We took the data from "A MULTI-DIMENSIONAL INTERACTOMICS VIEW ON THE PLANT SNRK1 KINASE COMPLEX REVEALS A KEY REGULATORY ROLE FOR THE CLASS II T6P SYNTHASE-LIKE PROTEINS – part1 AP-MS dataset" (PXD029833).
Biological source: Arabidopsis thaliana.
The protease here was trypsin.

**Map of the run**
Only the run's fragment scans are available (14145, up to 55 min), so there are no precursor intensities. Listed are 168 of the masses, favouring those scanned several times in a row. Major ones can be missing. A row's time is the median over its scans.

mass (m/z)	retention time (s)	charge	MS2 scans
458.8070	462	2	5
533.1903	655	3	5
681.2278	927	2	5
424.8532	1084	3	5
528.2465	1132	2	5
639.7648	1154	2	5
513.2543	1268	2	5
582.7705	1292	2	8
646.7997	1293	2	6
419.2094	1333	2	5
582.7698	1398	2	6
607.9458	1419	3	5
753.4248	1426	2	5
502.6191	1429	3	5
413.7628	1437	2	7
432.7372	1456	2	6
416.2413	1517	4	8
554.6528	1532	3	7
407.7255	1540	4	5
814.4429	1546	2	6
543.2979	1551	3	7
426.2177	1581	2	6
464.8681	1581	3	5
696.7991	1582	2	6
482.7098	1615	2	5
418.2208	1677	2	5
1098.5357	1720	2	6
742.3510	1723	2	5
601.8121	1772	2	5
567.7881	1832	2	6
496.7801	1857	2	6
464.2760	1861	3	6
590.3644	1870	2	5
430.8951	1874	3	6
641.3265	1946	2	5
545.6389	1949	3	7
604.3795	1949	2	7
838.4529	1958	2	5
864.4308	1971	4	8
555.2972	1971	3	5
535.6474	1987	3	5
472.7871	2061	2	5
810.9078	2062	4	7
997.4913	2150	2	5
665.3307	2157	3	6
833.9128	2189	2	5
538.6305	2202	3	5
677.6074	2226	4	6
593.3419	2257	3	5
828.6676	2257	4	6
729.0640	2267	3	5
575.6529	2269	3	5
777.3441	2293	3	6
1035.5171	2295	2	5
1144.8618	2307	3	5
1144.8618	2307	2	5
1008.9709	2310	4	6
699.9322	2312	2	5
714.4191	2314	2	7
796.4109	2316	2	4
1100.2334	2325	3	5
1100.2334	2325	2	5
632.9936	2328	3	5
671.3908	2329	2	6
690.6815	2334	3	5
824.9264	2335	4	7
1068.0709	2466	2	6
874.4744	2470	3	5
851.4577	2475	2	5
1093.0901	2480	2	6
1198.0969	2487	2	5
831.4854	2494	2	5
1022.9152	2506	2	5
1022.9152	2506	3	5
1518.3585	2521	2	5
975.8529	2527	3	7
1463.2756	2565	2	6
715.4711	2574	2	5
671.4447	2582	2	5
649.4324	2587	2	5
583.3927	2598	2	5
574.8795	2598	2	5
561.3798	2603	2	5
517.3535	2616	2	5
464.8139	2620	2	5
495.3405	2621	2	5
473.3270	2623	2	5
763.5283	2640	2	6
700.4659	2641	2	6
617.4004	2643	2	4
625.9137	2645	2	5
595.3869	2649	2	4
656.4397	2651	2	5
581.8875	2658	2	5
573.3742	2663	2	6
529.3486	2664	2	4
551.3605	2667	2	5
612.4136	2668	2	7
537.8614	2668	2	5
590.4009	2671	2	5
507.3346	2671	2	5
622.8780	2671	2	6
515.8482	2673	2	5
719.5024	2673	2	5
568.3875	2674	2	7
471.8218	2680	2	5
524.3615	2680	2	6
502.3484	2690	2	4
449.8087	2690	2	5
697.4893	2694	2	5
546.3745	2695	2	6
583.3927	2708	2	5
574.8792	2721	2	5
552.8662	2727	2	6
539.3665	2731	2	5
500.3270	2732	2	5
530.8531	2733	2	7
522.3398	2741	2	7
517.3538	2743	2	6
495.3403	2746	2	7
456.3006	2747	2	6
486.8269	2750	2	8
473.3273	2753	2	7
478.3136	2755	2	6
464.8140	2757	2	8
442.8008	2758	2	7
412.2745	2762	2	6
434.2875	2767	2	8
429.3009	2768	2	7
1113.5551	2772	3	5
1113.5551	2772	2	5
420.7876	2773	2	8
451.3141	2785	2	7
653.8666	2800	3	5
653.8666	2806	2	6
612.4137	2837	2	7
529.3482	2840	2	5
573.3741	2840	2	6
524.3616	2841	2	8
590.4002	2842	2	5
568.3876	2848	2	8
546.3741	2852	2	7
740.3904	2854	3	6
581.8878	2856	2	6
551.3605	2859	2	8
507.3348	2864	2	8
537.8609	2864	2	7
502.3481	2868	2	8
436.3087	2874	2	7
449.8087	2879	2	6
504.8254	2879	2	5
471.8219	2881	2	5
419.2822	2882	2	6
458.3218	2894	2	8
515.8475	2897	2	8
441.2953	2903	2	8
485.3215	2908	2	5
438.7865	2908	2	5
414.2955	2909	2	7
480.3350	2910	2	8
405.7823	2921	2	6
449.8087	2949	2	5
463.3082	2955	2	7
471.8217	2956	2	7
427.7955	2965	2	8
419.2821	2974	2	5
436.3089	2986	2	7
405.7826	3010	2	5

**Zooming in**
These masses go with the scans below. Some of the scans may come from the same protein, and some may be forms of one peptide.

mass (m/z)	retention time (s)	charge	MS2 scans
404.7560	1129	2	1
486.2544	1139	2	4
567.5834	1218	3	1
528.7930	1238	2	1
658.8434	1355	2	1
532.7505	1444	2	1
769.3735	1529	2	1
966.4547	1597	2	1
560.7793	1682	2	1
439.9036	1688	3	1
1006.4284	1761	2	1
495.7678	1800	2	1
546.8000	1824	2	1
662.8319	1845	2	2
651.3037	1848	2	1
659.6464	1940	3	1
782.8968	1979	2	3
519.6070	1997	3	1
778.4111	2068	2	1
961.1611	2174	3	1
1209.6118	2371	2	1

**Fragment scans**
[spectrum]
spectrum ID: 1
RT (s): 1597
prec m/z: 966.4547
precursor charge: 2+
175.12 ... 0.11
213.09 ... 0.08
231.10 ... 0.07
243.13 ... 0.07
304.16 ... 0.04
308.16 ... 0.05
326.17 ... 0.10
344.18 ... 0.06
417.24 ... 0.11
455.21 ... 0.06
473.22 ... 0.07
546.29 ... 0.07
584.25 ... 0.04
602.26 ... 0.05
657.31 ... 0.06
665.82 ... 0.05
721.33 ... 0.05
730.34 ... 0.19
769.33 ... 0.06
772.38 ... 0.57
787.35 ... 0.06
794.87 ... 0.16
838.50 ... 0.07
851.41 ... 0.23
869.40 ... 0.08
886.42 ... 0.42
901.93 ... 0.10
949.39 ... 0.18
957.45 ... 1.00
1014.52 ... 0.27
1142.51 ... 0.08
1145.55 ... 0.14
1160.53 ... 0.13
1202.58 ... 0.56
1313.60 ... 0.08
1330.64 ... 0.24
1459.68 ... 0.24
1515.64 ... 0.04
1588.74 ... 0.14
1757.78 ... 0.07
Ranked matches:
1. ETLEEQGMKNPEEIER (0.99)
What each peak is:
175.12  y1
213.09  b2-H2O
231.10  b2
243.13  internal LE
304.16  y2
326.17  b3-H2O
344.18  b3
417.24  y3
455.21  b4-H2O
473.22  b4
546.29  y4
584.25  b5-H2O
602.26  b5
657.31  y5-H2O
665.82  y11^2
721.33  y12-H2O^2
769.33  b7-H2O
772.38  y6
787.35  b7
794.87  y13^2
851.41  y14^2
869.40  y7-NH3
886.42  y7
901.93  y15^2
957.45  parent-H2O^2
1014.52  y8
1142.51  b10-H2O
1145.55  y9
1160.53  b10
1202.58  y10
1313.60  y11-NH3
1330.64  y11
1459.68  y12
1515.64  b13
1588.74  y13
1757.78  b15

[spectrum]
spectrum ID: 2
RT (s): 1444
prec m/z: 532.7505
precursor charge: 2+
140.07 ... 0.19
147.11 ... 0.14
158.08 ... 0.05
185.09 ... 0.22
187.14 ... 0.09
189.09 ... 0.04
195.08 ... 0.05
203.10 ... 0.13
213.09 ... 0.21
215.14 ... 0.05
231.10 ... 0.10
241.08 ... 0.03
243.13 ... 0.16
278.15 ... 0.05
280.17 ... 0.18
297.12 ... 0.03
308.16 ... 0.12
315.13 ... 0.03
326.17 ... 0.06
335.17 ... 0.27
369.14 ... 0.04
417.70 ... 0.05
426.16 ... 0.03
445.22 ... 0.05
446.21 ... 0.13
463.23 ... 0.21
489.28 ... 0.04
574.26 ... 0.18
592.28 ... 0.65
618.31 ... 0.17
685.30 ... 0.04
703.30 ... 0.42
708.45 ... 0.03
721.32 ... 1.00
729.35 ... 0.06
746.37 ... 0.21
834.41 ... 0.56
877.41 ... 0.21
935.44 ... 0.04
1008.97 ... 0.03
Against scan 1, the neutral mass is about 867.41 Da lighter. The peaks in common include that scan's b2. Shifted by that mass: that scan's y8 to 147.11 (y1 here), y10 to 335.17 (y3 here), y11 to 463.23 (y4 here), y12 to 592.28 (y5 here), y13 to 721.32 (y6 here).
Ranked matches:
1. ETLEEQGMK (0.99)
What each peak is:
147.11  y1
187.14  internal TL-CO
203.10  a2
213.09  b2-H2O
215.14  internal TL
231.10  b2
243.13  internal LE
278.15  y2
297.12  internal EQG-H2O
315.13  internal EQG
326.17  b3-H2O
335.17  y3
417.70  y7^2
445.22  y4-H2O
446.21  y4-NH3
463.23  y4
574.26  y5-H2O
592.28  y5
703.30  y6-H2O
721.32  y6
834.41  y7

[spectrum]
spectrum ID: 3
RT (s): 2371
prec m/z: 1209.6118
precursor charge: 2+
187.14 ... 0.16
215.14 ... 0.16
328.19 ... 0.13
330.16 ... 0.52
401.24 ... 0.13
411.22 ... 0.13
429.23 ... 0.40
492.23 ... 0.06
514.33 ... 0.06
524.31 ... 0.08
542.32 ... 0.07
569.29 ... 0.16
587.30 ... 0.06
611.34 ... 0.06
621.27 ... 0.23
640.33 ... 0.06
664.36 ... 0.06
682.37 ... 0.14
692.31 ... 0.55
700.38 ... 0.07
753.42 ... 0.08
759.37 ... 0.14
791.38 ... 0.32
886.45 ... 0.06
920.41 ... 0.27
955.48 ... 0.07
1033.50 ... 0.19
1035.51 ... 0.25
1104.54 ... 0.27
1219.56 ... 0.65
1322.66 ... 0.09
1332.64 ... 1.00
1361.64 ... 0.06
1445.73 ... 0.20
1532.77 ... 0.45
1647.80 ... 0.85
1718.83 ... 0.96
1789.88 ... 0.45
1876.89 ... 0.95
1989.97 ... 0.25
Ranked matches:
1. TIDVLSAADSIIDALEVAEDETK (0.99)
What each peak is:
187.14  a2
215.14  b2
328.19  internal IDV
330.16  b3
401.24  a4
411.22  b4-H2O
429.23  b4
492.23  y4
514.33  a5
524.31  b5-H2O
542.32  b5
611.34  b6-H2O
621.27  y5
682.37  b7-H2O
692.31  y6
700.38  b7
753.42  b8-H2O
791.38  y7
886.45  b9
920.41  y8
955.48  b10-H2O
1033.50  y9
1104.54  y10
1219.56  y11
1332.64  y12
1445.73  y13
1532.77  y14
1647.80  y15
1718.83  y16
1789.88  y17
1876.89  y18
1989.97  y19

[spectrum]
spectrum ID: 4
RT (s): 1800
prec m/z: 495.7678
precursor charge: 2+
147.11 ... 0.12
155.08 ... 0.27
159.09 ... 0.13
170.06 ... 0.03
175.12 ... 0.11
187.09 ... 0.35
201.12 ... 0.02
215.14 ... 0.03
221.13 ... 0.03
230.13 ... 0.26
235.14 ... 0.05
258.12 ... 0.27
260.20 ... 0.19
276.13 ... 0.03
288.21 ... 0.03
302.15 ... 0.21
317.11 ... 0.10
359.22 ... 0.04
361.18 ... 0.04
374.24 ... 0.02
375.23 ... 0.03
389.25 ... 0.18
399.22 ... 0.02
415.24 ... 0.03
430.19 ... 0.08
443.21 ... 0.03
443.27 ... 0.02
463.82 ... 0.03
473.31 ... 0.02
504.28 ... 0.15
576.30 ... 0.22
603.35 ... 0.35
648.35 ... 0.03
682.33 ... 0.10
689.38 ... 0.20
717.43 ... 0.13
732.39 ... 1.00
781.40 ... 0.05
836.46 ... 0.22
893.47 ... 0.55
Ranked matches:
1. PGFLSNDLK (0.99)
What each peak is:
147.11  y1
155.08  b2
260.20  y2
302.15  b3
317.11  internal SND
375.23  y3
415.24  b4
430.19  internal LSND
576.30  y5
689.38  y6
836.46  y7
893.47  y8

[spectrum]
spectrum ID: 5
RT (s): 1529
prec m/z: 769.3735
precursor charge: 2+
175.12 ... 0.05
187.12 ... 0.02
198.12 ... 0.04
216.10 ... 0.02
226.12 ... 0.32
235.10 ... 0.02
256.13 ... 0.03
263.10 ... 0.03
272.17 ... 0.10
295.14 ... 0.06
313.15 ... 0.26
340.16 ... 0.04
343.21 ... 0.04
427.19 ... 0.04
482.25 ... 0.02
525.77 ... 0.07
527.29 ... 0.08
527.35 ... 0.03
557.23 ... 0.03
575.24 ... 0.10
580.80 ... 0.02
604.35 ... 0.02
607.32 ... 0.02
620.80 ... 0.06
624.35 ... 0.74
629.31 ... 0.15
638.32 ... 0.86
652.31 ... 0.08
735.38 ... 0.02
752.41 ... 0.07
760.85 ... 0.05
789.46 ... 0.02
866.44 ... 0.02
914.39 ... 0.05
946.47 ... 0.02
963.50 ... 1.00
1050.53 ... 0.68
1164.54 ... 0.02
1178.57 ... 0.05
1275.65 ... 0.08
Ranked matches:
1. FDPQSPNQPPSAPR (0.99)
What each peak is:
175.12  y1
198.12  internal PQ-CO
216.10  internal QS
226.12  internal PQ
235.10  a2
256.13  internal PSA
263.10  b2
272.17  y2
295.14  internal PQS-H2O
313.15  internal PQS
340.16  internal PNQ
343.21  y3
482.25  y9^2
525.77  y10^2
527.29  y5
557.23  b5-H2O
575.24  b5
580.80  y11-H2O^2
607.32  y6-NH3
624.35  y6
629.31  y12-H2O^2
638.32  y12^2
652.31  internal PQSPNQ
735.38  y7-NH3
752.41  y7
760.85  parent-NH3^2
866.44  y8
914.39  b8
946.47  y9-NH3
963.50  y9
1050.53  y10
1178.57  y11
1275.65  y12

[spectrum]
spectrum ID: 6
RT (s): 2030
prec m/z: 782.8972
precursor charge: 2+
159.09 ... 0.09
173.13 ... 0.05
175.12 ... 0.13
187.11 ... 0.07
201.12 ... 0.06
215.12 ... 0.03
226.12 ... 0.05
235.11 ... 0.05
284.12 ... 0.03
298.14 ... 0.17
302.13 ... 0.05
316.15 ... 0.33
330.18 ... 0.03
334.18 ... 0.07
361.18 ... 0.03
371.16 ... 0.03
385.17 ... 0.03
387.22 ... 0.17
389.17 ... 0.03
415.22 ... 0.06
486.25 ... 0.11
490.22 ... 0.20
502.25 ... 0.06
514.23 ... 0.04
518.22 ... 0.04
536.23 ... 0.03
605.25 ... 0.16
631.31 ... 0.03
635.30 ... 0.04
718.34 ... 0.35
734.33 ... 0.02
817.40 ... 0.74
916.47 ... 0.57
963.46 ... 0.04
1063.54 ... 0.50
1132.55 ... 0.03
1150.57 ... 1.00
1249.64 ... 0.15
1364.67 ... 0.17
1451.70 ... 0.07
Ranked matches:
1. LSDVSFVVLDEADR (0.99)
What each peak is:
173.13  a2
175.12  y1
187.11  internal VS
201.12  b2
235.11  internal SF
284.12  internal SDV-H2O
298.14  b3-H2O
302.13  internal SDV
316.15  b3
334.18  internal VSF
361.18  y3
387.22  a4
389.17  internal SDVS
415.22  b4
490.22  y4
502.25  b5
605.25  y5
631.31  b6-H2O
718.34  y6
817.40  y7
916.47  y8
1063.54  y9
1132.55  y10-H2O
1150.57  y10
1249.64  y11
1364.67  y12
1451.70  y13

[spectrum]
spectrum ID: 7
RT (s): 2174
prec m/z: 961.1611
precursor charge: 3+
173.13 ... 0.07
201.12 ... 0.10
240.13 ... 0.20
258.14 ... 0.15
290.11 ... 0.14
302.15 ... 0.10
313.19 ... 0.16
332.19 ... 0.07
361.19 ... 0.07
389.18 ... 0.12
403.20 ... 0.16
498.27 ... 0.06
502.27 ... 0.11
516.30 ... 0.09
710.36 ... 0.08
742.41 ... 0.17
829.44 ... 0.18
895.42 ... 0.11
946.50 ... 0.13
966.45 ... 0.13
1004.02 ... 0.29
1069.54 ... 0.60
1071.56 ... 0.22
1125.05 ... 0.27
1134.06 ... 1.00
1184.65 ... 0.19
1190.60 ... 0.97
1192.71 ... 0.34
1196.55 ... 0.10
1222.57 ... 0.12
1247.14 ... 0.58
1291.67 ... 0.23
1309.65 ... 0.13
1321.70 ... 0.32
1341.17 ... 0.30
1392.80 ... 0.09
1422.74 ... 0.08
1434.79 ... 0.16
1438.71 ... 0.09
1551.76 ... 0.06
Ranked matches:
1. VTGMLLEMDQTEVLHLLESPEALNAK (0.99)
What each peak is:
173.13  a2
201.12  b2
240.13  b3-H2O
258.14  b3
290.11  internal TGM
302.15  internal GML
332.19  y3
361.19  a4
389.18  b4
403.20  internal TGML
502.27  b5
742.41  y7
829.44  y8
946.50  y17^2
1004.02  y18^2
1069.54  y19^2
1071.56  y10
1125.05  y20-H2O^2
1134.06  y20^2
1184.65  y11
1190.60  y21^2
1247.14  y22^2
1321.70  y12
1341.17  y24^2
1434.79  y13

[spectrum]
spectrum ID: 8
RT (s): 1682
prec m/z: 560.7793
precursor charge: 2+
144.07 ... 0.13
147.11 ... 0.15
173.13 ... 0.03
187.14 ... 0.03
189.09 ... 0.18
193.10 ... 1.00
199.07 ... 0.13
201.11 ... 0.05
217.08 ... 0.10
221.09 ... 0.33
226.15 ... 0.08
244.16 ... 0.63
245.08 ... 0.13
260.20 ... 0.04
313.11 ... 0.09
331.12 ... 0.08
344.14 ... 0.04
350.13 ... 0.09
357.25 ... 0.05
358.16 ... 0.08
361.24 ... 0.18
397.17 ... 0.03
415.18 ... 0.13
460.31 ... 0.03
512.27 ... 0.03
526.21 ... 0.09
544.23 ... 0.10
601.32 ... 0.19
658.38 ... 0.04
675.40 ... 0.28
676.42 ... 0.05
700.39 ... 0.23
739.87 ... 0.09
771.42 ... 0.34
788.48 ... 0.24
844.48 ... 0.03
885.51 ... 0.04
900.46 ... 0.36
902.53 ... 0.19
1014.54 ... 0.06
Ranked matches:
1. GYEAVDEIPK (0.99)
What each peak is:
147.11  y1
193.10  a2
217.08  internal DE-CO
221.09  b2
226.15  y2-H2O
244.16  y2
245.08  internal DE
344.14  internal VDE
350.13  b3
357.25  y3
358.16  internal DEI
415.18  internal EAVD
601.32  y5
700.39  y6
771.42  y7
900.46  y8

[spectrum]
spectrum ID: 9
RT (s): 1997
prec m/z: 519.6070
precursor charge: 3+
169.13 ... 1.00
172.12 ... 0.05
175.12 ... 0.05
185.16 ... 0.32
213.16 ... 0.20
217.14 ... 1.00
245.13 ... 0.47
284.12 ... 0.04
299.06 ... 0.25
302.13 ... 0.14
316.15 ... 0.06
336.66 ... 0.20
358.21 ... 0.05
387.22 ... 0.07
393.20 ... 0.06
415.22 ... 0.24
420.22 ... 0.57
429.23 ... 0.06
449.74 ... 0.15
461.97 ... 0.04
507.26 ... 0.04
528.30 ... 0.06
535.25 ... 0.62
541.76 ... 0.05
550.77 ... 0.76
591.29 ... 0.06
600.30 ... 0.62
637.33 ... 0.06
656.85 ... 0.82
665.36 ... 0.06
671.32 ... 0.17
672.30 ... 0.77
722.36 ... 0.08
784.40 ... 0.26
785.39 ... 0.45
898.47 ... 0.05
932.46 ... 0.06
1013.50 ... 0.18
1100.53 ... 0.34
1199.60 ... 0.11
Ranked matches:
1. LMLVSDILHN[Deamidated]SSAR (0.90)
2. LMLVSDIIHN[Deamidated]SSAR (0.10)
The I/L forms fit the peaks equally well.
What each peak is (top candidate):
175.12  y1
185.16  internal LV-CO
213.16  internal LV
217.14  a2
245.13  b2
284.12  internal VSD-H2O
302.13  internal VSD
316.15  internal SDI
336.66  y6^2
358.21  b3
393.20  y7^2
415.22  internal LVSD
420.22  y4
429.23  internal SDIL
449.74  y8^2
535.25  y5
541.76  y10-H2O^2
550.77  y10^2
591.29  y11-H2O^2
600.30  y11^2
656.85  y12^2
672.30  y6
722.36  y13^2
785.39  y7
898.47  y8
1013.50  y9
1100.53  y10
1199.60  y11

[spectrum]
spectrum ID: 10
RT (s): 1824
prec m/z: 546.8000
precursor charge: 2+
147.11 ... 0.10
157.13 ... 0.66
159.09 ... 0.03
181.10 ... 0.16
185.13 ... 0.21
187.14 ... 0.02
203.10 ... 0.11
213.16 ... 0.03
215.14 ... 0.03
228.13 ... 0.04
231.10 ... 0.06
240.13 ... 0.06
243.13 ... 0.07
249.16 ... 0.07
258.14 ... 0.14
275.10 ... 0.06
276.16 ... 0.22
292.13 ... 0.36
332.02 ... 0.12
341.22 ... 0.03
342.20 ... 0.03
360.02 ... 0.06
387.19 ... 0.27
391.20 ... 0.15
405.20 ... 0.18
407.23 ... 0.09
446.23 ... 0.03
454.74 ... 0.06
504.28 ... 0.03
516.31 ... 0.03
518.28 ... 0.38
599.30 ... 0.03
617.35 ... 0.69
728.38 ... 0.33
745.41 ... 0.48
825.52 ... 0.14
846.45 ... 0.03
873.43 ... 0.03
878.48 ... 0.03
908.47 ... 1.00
Ranked matches:
1. ALYQVLEEK (0.99)
What each peak is:
147.11  y1
157.13  a2
185.13  b2
213.16  internal VL
215.14  internal LE-CO
243.13  internal LE
258.14  y2-H2O
276.16  y2
341.22  internal QVL
342.20  internal VLE
387.19  y3-H2O
391.20  internal YQV
405.20  y3
446.23  y7-NH3^2
454.74  y7^2
504.28  internal LYQV
518.28  y4
617.35  y5
728.38  y6-NH3
745.41  y6
908.47  y7

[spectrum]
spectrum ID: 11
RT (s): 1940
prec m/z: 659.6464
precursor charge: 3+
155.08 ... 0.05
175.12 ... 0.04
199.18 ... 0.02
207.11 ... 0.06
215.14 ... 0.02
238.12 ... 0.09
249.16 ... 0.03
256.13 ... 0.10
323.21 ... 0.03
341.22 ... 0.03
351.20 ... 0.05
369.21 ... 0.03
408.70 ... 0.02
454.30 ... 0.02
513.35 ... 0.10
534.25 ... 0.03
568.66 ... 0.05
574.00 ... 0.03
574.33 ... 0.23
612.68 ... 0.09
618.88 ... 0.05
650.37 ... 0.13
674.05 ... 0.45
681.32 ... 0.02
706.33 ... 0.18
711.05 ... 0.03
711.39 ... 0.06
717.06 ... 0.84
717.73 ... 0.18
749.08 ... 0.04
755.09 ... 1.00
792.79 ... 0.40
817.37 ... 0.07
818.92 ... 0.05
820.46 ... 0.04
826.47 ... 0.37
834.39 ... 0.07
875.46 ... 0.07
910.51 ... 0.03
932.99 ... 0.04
Ranked matches:
1. LYQEFVESFQGDNATTK (0.75)
What each peak is:
249.16  a2
408.70  y8-H2O^2
534.25  b4
681.32  b5
706.33  y7
817.37  y8-NH3
834.39  y8

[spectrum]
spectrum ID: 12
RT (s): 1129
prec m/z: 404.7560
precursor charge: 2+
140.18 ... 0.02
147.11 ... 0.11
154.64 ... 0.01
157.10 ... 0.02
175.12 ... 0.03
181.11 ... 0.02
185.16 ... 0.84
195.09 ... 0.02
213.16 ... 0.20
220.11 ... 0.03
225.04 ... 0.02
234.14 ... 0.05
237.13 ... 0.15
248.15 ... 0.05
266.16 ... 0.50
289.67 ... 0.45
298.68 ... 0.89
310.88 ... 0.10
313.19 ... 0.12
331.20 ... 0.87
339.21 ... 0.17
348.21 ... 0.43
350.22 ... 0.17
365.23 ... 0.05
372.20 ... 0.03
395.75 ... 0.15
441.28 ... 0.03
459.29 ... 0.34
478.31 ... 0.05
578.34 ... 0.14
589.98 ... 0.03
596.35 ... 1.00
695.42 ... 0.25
Ranked matches:
1. IVHKPSK (0.99)
What each peak is:
147.11  y1
185.16  a2
213.16  b2
234.14  y2
237.13  internal VH
266.16  internal HK
289.67  y5-H2O^2
298.68  y5^2
313.19  y3-H2O
331.20  y3
339.21  y6-H2O^2
348.21  y6^2
350.22  b3
365.23  internal VHK
395.75  parent-H2O^2
441.28  y4-H2O
459.29  y4
478.31  b4
578.34  y5-H2O
596.35  y5
695.42  y6

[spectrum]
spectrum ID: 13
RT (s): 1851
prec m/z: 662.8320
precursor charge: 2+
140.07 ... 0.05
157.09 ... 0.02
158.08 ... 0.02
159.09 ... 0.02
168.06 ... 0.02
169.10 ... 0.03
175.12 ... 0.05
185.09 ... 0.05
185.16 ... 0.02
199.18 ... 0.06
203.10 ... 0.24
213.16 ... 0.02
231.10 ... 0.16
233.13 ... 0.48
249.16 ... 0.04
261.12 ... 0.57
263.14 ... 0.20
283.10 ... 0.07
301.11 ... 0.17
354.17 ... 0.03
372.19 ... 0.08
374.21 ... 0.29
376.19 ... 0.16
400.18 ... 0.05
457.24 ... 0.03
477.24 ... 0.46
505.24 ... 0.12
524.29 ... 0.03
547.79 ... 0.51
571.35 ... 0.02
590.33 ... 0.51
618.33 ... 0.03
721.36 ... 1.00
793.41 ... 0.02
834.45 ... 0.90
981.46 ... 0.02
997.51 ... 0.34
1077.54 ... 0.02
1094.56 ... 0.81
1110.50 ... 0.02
Ranked matches:
1. TEPYIMITGSGR (0.99)
What each peak is:
175.12  y1
203.10  a2
231.10  b2
233.13  internal PY-CO
261.12  internal PY
374.21  internal PYI
376.19  y4
477.24  y5
505.24  internal PYIM
547.79  y10^2
590.33  y6
618.33  internal PYIMI
721.36  y7
834.45  y8
997.51  y9
1077.54  y10-NH3
1094.56  y10

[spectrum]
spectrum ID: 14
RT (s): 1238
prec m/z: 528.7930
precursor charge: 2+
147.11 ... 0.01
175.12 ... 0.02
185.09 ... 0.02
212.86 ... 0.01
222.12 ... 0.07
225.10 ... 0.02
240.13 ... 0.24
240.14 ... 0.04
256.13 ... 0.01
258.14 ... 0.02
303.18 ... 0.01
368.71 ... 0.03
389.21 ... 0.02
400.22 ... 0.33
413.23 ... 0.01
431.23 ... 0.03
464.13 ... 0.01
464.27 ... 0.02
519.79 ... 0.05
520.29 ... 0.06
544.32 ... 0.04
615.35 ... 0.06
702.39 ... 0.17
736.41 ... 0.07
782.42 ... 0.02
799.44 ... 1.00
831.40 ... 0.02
Ranked matches:
1. EKPSAIQQR (0.99)
What each peak is:
175.12  y1
185.09  internal PS
240.13  b2-H2O
256.13  internal PSA
258.14  b2
303.18  y2
400.22  y7^2
431.23  y3
464.27  y8^2
519.79  parent-H2O^2
544.32  y4
615.35  y5
702.39  y6
799.44  y7

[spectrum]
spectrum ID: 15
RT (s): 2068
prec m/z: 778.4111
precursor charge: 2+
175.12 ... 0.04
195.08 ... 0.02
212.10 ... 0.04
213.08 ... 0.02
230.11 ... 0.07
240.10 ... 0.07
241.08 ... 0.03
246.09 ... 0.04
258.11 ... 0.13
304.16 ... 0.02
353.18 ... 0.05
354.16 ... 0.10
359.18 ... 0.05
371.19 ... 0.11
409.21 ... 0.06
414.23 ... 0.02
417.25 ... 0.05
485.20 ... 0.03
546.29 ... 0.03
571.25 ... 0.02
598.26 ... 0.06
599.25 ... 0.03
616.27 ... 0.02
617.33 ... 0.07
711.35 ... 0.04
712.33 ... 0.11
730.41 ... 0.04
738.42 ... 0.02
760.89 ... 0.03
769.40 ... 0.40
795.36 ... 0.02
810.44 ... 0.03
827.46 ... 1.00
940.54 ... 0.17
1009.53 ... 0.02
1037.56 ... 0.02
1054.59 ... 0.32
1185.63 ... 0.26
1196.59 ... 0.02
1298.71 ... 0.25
Ranked matches:
1. QELMNLPIAELER (0.99)
What each peak is:
175.12  y1
230.11  a2
240.10  b2-H2O
241.08  b2-NH3
246.09  internal MN
258.11  b2
304.16  y2
353.18  b3-H2O
354.16  b3-NH3
359.18  internal LMN
371.19  b3
414.23  y7^2
417.25  y3
485.20  b4-NH3
546.29  y4
599.25  b5-NH3
616.27  b5
617.33  y5
711.35  b6-H2O
712.33  b6-NH3
730.41  y6
769.40  parent-H2O^2
810.44  y7-NH3
827.46  y7
940.54  y8
1037.56  y9-NH3
1054.59  y9
1185.63  y10
1298.71  y11

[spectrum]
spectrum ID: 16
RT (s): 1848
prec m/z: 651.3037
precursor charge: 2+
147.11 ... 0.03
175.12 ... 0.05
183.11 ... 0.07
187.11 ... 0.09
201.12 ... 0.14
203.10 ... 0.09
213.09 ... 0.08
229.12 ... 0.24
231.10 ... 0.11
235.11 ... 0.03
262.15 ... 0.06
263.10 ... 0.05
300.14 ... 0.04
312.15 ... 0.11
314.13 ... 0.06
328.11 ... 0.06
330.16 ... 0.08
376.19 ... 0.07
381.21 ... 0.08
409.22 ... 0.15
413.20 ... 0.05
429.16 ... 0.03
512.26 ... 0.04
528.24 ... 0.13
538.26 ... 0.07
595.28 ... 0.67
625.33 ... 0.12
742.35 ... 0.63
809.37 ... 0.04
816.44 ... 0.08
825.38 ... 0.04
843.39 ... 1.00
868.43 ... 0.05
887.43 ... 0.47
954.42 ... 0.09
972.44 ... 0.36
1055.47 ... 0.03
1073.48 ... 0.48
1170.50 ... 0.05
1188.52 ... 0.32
Ranked matches:
1. LDTETFGEFSR (0.99)
What each peak is:
175.12  y1
201.12  a2
203.10  internal TE-CO
213.09  internal TE-H2O
229.12  b2
231.10  internal TE
235.11  internal FS
262.15  y2
312.15  b3-H2O
330.16  b3
409.22  y3
413.20  y7-H2O^2
528.24  y9-H2O^2
538.26  y4
595.28  y5
742.35  y6
825.38  y7-H2O
843.39  y7
954.42  y8-H2O
972.44  y8
1055.47  y9-H2O
1073.48  y9
1170.50  y10-H2O
1188.52  y10

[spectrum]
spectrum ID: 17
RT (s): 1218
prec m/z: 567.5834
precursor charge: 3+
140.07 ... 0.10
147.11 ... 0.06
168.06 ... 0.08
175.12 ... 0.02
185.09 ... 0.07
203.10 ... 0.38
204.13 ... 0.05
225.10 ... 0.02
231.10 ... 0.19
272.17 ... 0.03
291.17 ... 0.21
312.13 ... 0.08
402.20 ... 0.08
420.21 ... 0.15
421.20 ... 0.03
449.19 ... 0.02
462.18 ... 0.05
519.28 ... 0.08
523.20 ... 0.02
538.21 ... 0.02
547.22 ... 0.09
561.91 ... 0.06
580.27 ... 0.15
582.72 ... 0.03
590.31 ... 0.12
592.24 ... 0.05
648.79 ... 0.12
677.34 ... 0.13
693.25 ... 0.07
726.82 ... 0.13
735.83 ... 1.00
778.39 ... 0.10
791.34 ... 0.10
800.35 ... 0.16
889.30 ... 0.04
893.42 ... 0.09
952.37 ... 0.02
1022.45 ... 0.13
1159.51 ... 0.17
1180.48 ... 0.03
Ranked matches:
1. TESSHHEDTSAVESGK (0.99)
What each peak is:
147.11  y1
203.10  a2
204.13  y2
225.10  internal SH
231.10  b2
291.17  y3
312.13  internal SSH
402.20  y4-H2O
420.21  y4
449.19  internal SSHH
462.18  b8^2
519.28  y5
547.22  b10-H2O^2
561.91  parent-NH3^3
580.27  y11^2
582.72  b11-H2O^2
590.31  y6
648.79  y12^2
677.34  y7
726.82  y14-H2O^2
735.83  y14^2
778.39  y8
791.34  y15-H2O^2
800.35  y15^2
893.42  y9
1159.51  y11

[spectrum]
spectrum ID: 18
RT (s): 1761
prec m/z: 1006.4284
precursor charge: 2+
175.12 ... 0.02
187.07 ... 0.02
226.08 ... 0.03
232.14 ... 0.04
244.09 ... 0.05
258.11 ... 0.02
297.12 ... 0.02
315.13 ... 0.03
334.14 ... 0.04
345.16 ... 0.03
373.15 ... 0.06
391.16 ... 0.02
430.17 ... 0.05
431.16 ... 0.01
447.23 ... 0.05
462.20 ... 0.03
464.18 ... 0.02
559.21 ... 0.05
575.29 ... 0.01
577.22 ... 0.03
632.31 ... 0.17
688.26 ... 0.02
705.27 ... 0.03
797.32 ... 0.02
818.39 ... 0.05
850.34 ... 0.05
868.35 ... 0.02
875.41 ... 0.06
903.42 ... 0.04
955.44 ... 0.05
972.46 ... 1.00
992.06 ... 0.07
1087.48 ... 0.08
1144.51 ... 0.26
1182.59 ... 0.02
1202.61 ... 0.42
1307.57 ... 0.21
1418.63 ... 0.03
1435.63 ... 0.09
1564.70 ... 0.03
Ranked matches:
1. ENFGEQYGDPGWGQSQGR (0.99)
What each peak is:
175.12  y1
187.07  internal GE
226.08  b2-H2O
232.14  y2
244.09  b2
258.11  internal EQ
297.12  internal GEQ-H2O
315.13  internal GEQ
334.14  internal FGE
373.15  b3-H2O
391.16  b3
430.17  b4-H2O
431.16  b4-NH3
447.23  y4
462.20  internal FGEQ
464.18  internal QYGD
559.21  b5-H2O
575.29  y5
577.22  b5
632.31  y6
688.26  b6-NH3
818.39  y7
850.34  b7-H2O
868.35  b7
875.41  y8
955.44  y9-NH3
972.46  y9
1087.48  y10
1144.51  y11
1307.57  y12
1435.63  y13

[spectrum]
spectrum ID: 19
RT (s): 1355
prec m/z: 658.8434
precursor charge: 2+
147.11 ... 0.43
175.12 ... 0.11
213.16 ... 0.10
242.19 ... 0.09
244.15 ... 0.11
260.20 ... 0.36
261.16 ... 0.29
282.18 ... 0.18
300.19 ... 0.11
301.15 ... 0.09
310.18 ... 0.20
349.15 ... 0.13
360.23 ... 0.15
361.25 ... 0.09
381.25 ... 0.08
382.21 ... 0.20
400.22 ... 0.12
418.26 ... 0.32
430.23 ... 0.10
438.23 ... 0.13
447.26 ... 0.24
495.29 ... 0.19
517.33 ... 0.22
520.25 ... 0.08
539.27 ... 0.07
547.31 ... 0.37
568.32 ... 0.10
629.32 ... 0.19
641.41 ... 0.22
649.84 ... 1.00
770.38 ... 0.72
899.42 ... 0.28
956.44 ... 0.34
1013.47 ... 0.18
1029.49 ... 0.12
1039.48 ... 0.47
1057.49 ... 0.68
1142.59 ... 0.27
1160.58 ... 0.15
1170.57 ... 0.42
Ranked matches:
1. RPTNVSDEGTLK (0.99)
What each peak is:
147.11  y1
242.19  y2-H2O
260.20  y2
301.15  internal NVS
361.25  y3
418.26  y4
520.25  b10-H2O^2
547.31  y5
568.32  b5
649.84  parent-H2O^2
770.38  b7
899.42  b8
956.44  b9
1029.49  a10
1039.48  b10-H2O
1057.49  b10
1142.59  a11
1160.58  y11
1170.57  b11

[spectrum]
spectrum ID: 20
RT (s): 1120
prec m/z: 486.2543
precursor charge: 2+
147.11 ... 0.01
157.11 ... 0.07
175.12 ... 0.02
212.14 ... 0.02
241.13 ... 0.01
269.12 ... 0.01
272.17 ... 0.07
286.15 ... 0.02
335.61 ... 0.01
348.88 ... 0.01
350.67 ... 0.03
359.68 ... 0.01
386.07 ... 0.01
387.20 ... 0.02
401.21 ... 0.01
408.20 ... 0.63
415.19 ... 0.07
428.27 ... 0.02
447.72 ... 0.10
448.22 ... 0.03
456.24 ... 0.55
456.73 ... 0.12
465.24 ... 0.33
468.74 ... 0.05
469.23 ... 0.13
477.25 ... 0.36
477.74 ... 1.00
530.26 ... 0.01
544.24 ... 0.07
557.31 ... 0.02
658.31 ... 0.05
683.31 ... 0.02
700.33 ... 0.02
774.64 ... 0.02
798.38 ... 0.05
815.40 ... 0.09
Ranked matches:
1. REEERPR (0.99)
What each peak is:
157.11  y1-H2O
175.12  y1
269.12  b2-NH3
272.17  y2
286.15  b2
350.67  b5^2
387.20  a3
408.20  y6^2
415.19  b3
428.27  y3
477.25  parent-H2O^2
477.74  parent-NH3^2
544.24  b4
557.31  y4
683.31  b5-NH3
700.33  b5
798.38  y6-NH3
815.40  y6

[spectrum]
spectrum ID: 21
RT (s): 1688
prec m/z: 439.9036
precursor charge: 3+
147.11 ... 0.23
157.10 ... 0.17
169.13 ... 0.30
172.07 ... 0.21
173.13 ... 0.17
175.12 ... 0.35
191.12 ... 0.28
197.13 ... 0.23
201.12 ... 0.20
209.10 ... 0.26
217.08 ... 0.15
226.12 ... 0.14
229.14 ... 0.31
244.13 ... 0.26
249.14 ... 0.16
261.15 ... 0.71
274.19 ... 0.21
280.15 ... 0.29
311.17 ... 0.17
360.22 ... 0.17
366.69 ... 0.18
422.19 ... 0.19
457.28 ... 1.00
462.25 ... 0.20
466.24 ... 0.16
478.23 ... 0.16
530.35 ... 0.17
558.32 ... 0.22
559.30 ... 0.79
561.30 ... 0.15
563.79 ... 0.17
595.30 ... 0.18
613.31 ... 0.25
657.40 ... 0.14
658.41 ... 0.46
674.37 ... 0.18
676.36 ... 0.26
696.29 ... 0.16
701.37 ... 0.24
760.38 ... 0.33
Ranked matches:
1. GVAHTFFTPVNK (0.99)
What each peak is:
147.11  y1
157.10  b2
229.14  y4^2
244.13  y2-NH3
261.15  y2
311.17  internal PVN
360.22  y3
457.28  y4
466.24  b5
558.32  y5
595.30  b6-H2O
613.31  b6
760.38  b7

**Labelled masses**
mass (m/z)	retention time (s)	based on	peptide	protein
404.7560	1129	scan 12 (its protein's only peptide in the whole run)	IVHKPSK	RPL21M (rests on one peptide)
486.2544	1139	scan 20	REEERPR	RRC1
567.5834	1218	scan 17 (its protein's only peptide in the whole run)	TESSHHEDTSAVESGK	KIN5D (rests on one peptide)
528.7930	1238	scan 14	EKPSAIQQR	EIF4A1 (or a close relative)
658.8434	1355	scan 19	RPTNVSDEGTLK	Uncharacterized protein (A0A178V8C7)
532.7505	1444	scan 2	ETLEEQGMK	RRC1
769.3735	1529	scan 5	FDPQSPNQPPSAPR	IF3-1
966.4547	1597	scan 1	ETLEEQGMKNPEEIER	RRC1
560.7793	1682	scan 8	GYEAVDEIPK	RRC1
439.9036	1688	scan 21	GVAHTFFTPVNK	a variant or close relative of RH5
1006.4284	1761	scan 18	ENFGEQYGDPGWGQSQGR	Uncharacterized protein (A0A178V8C7)
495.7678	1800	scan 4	PGFLSNDLK	Proline-rich spliceosome-associated (PSP) family protein (A0A1P8B4Y6)
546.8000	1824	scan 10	ALYQVLEEK	Proline-rich spliceosome-associated (PSP) family protein (A0A1P8B4Y6)
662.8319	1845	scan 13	TEPYIMITGSGR	RRC1
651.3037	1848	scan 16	LDTETFGEFSR	DCP5
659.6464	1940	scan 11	LYQEFVESFQGDNATTK (uncertain)	RRC1, if the peptide is right
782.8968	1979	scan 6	LSDVSFVVLDEADR	RH5
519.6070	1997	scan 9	LMLVSDILHN[Deamidated]SSAR	RRC1 (or a close relative)
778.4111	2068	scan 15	QELMNLPIAELER	RRC1
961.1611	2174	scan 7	VTGMLLEMDQTEVLHLLESPEALNAK	PAB4
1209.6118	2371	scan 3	TIDVLSAADSIIDALEVAEDETK	Small-subunit processome Utp12 domain-containing protein (A0A654FBA3)

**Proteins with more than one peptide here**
- Scans 1, 2, 8, 9, 13, 15 and 20: 7 peptides of Protein RRC1 (RRC1, Q9C5J3). These scans cover residues 106-112, 390-401, 498-511, 629-641, 672-681 and 811-826 of its 946 residues. 1 of the peptides could also come from a close relative. Scan 11 may belong here too.
- Scans 4 and 10: 2 peptides of Proline-rich spliceosome-associated (PSP) family protein (At4g21660, A0A1P8B4Y6). These scans cover residues 403-411 and 562-570 of its 678 residues.
- Scans 6 and 21: 2 peptides of DEAD-box ATP-dependent RNA helicase 5 (RH5, Q9C551) or of its close relatives.
- Scans 18 and 19: 2 peptides of Uncharacterized protein (AXX17_At3g44550, A0A178V8C7). These scans cover residues 777-794 and 1296-1307 of its 2221 residues.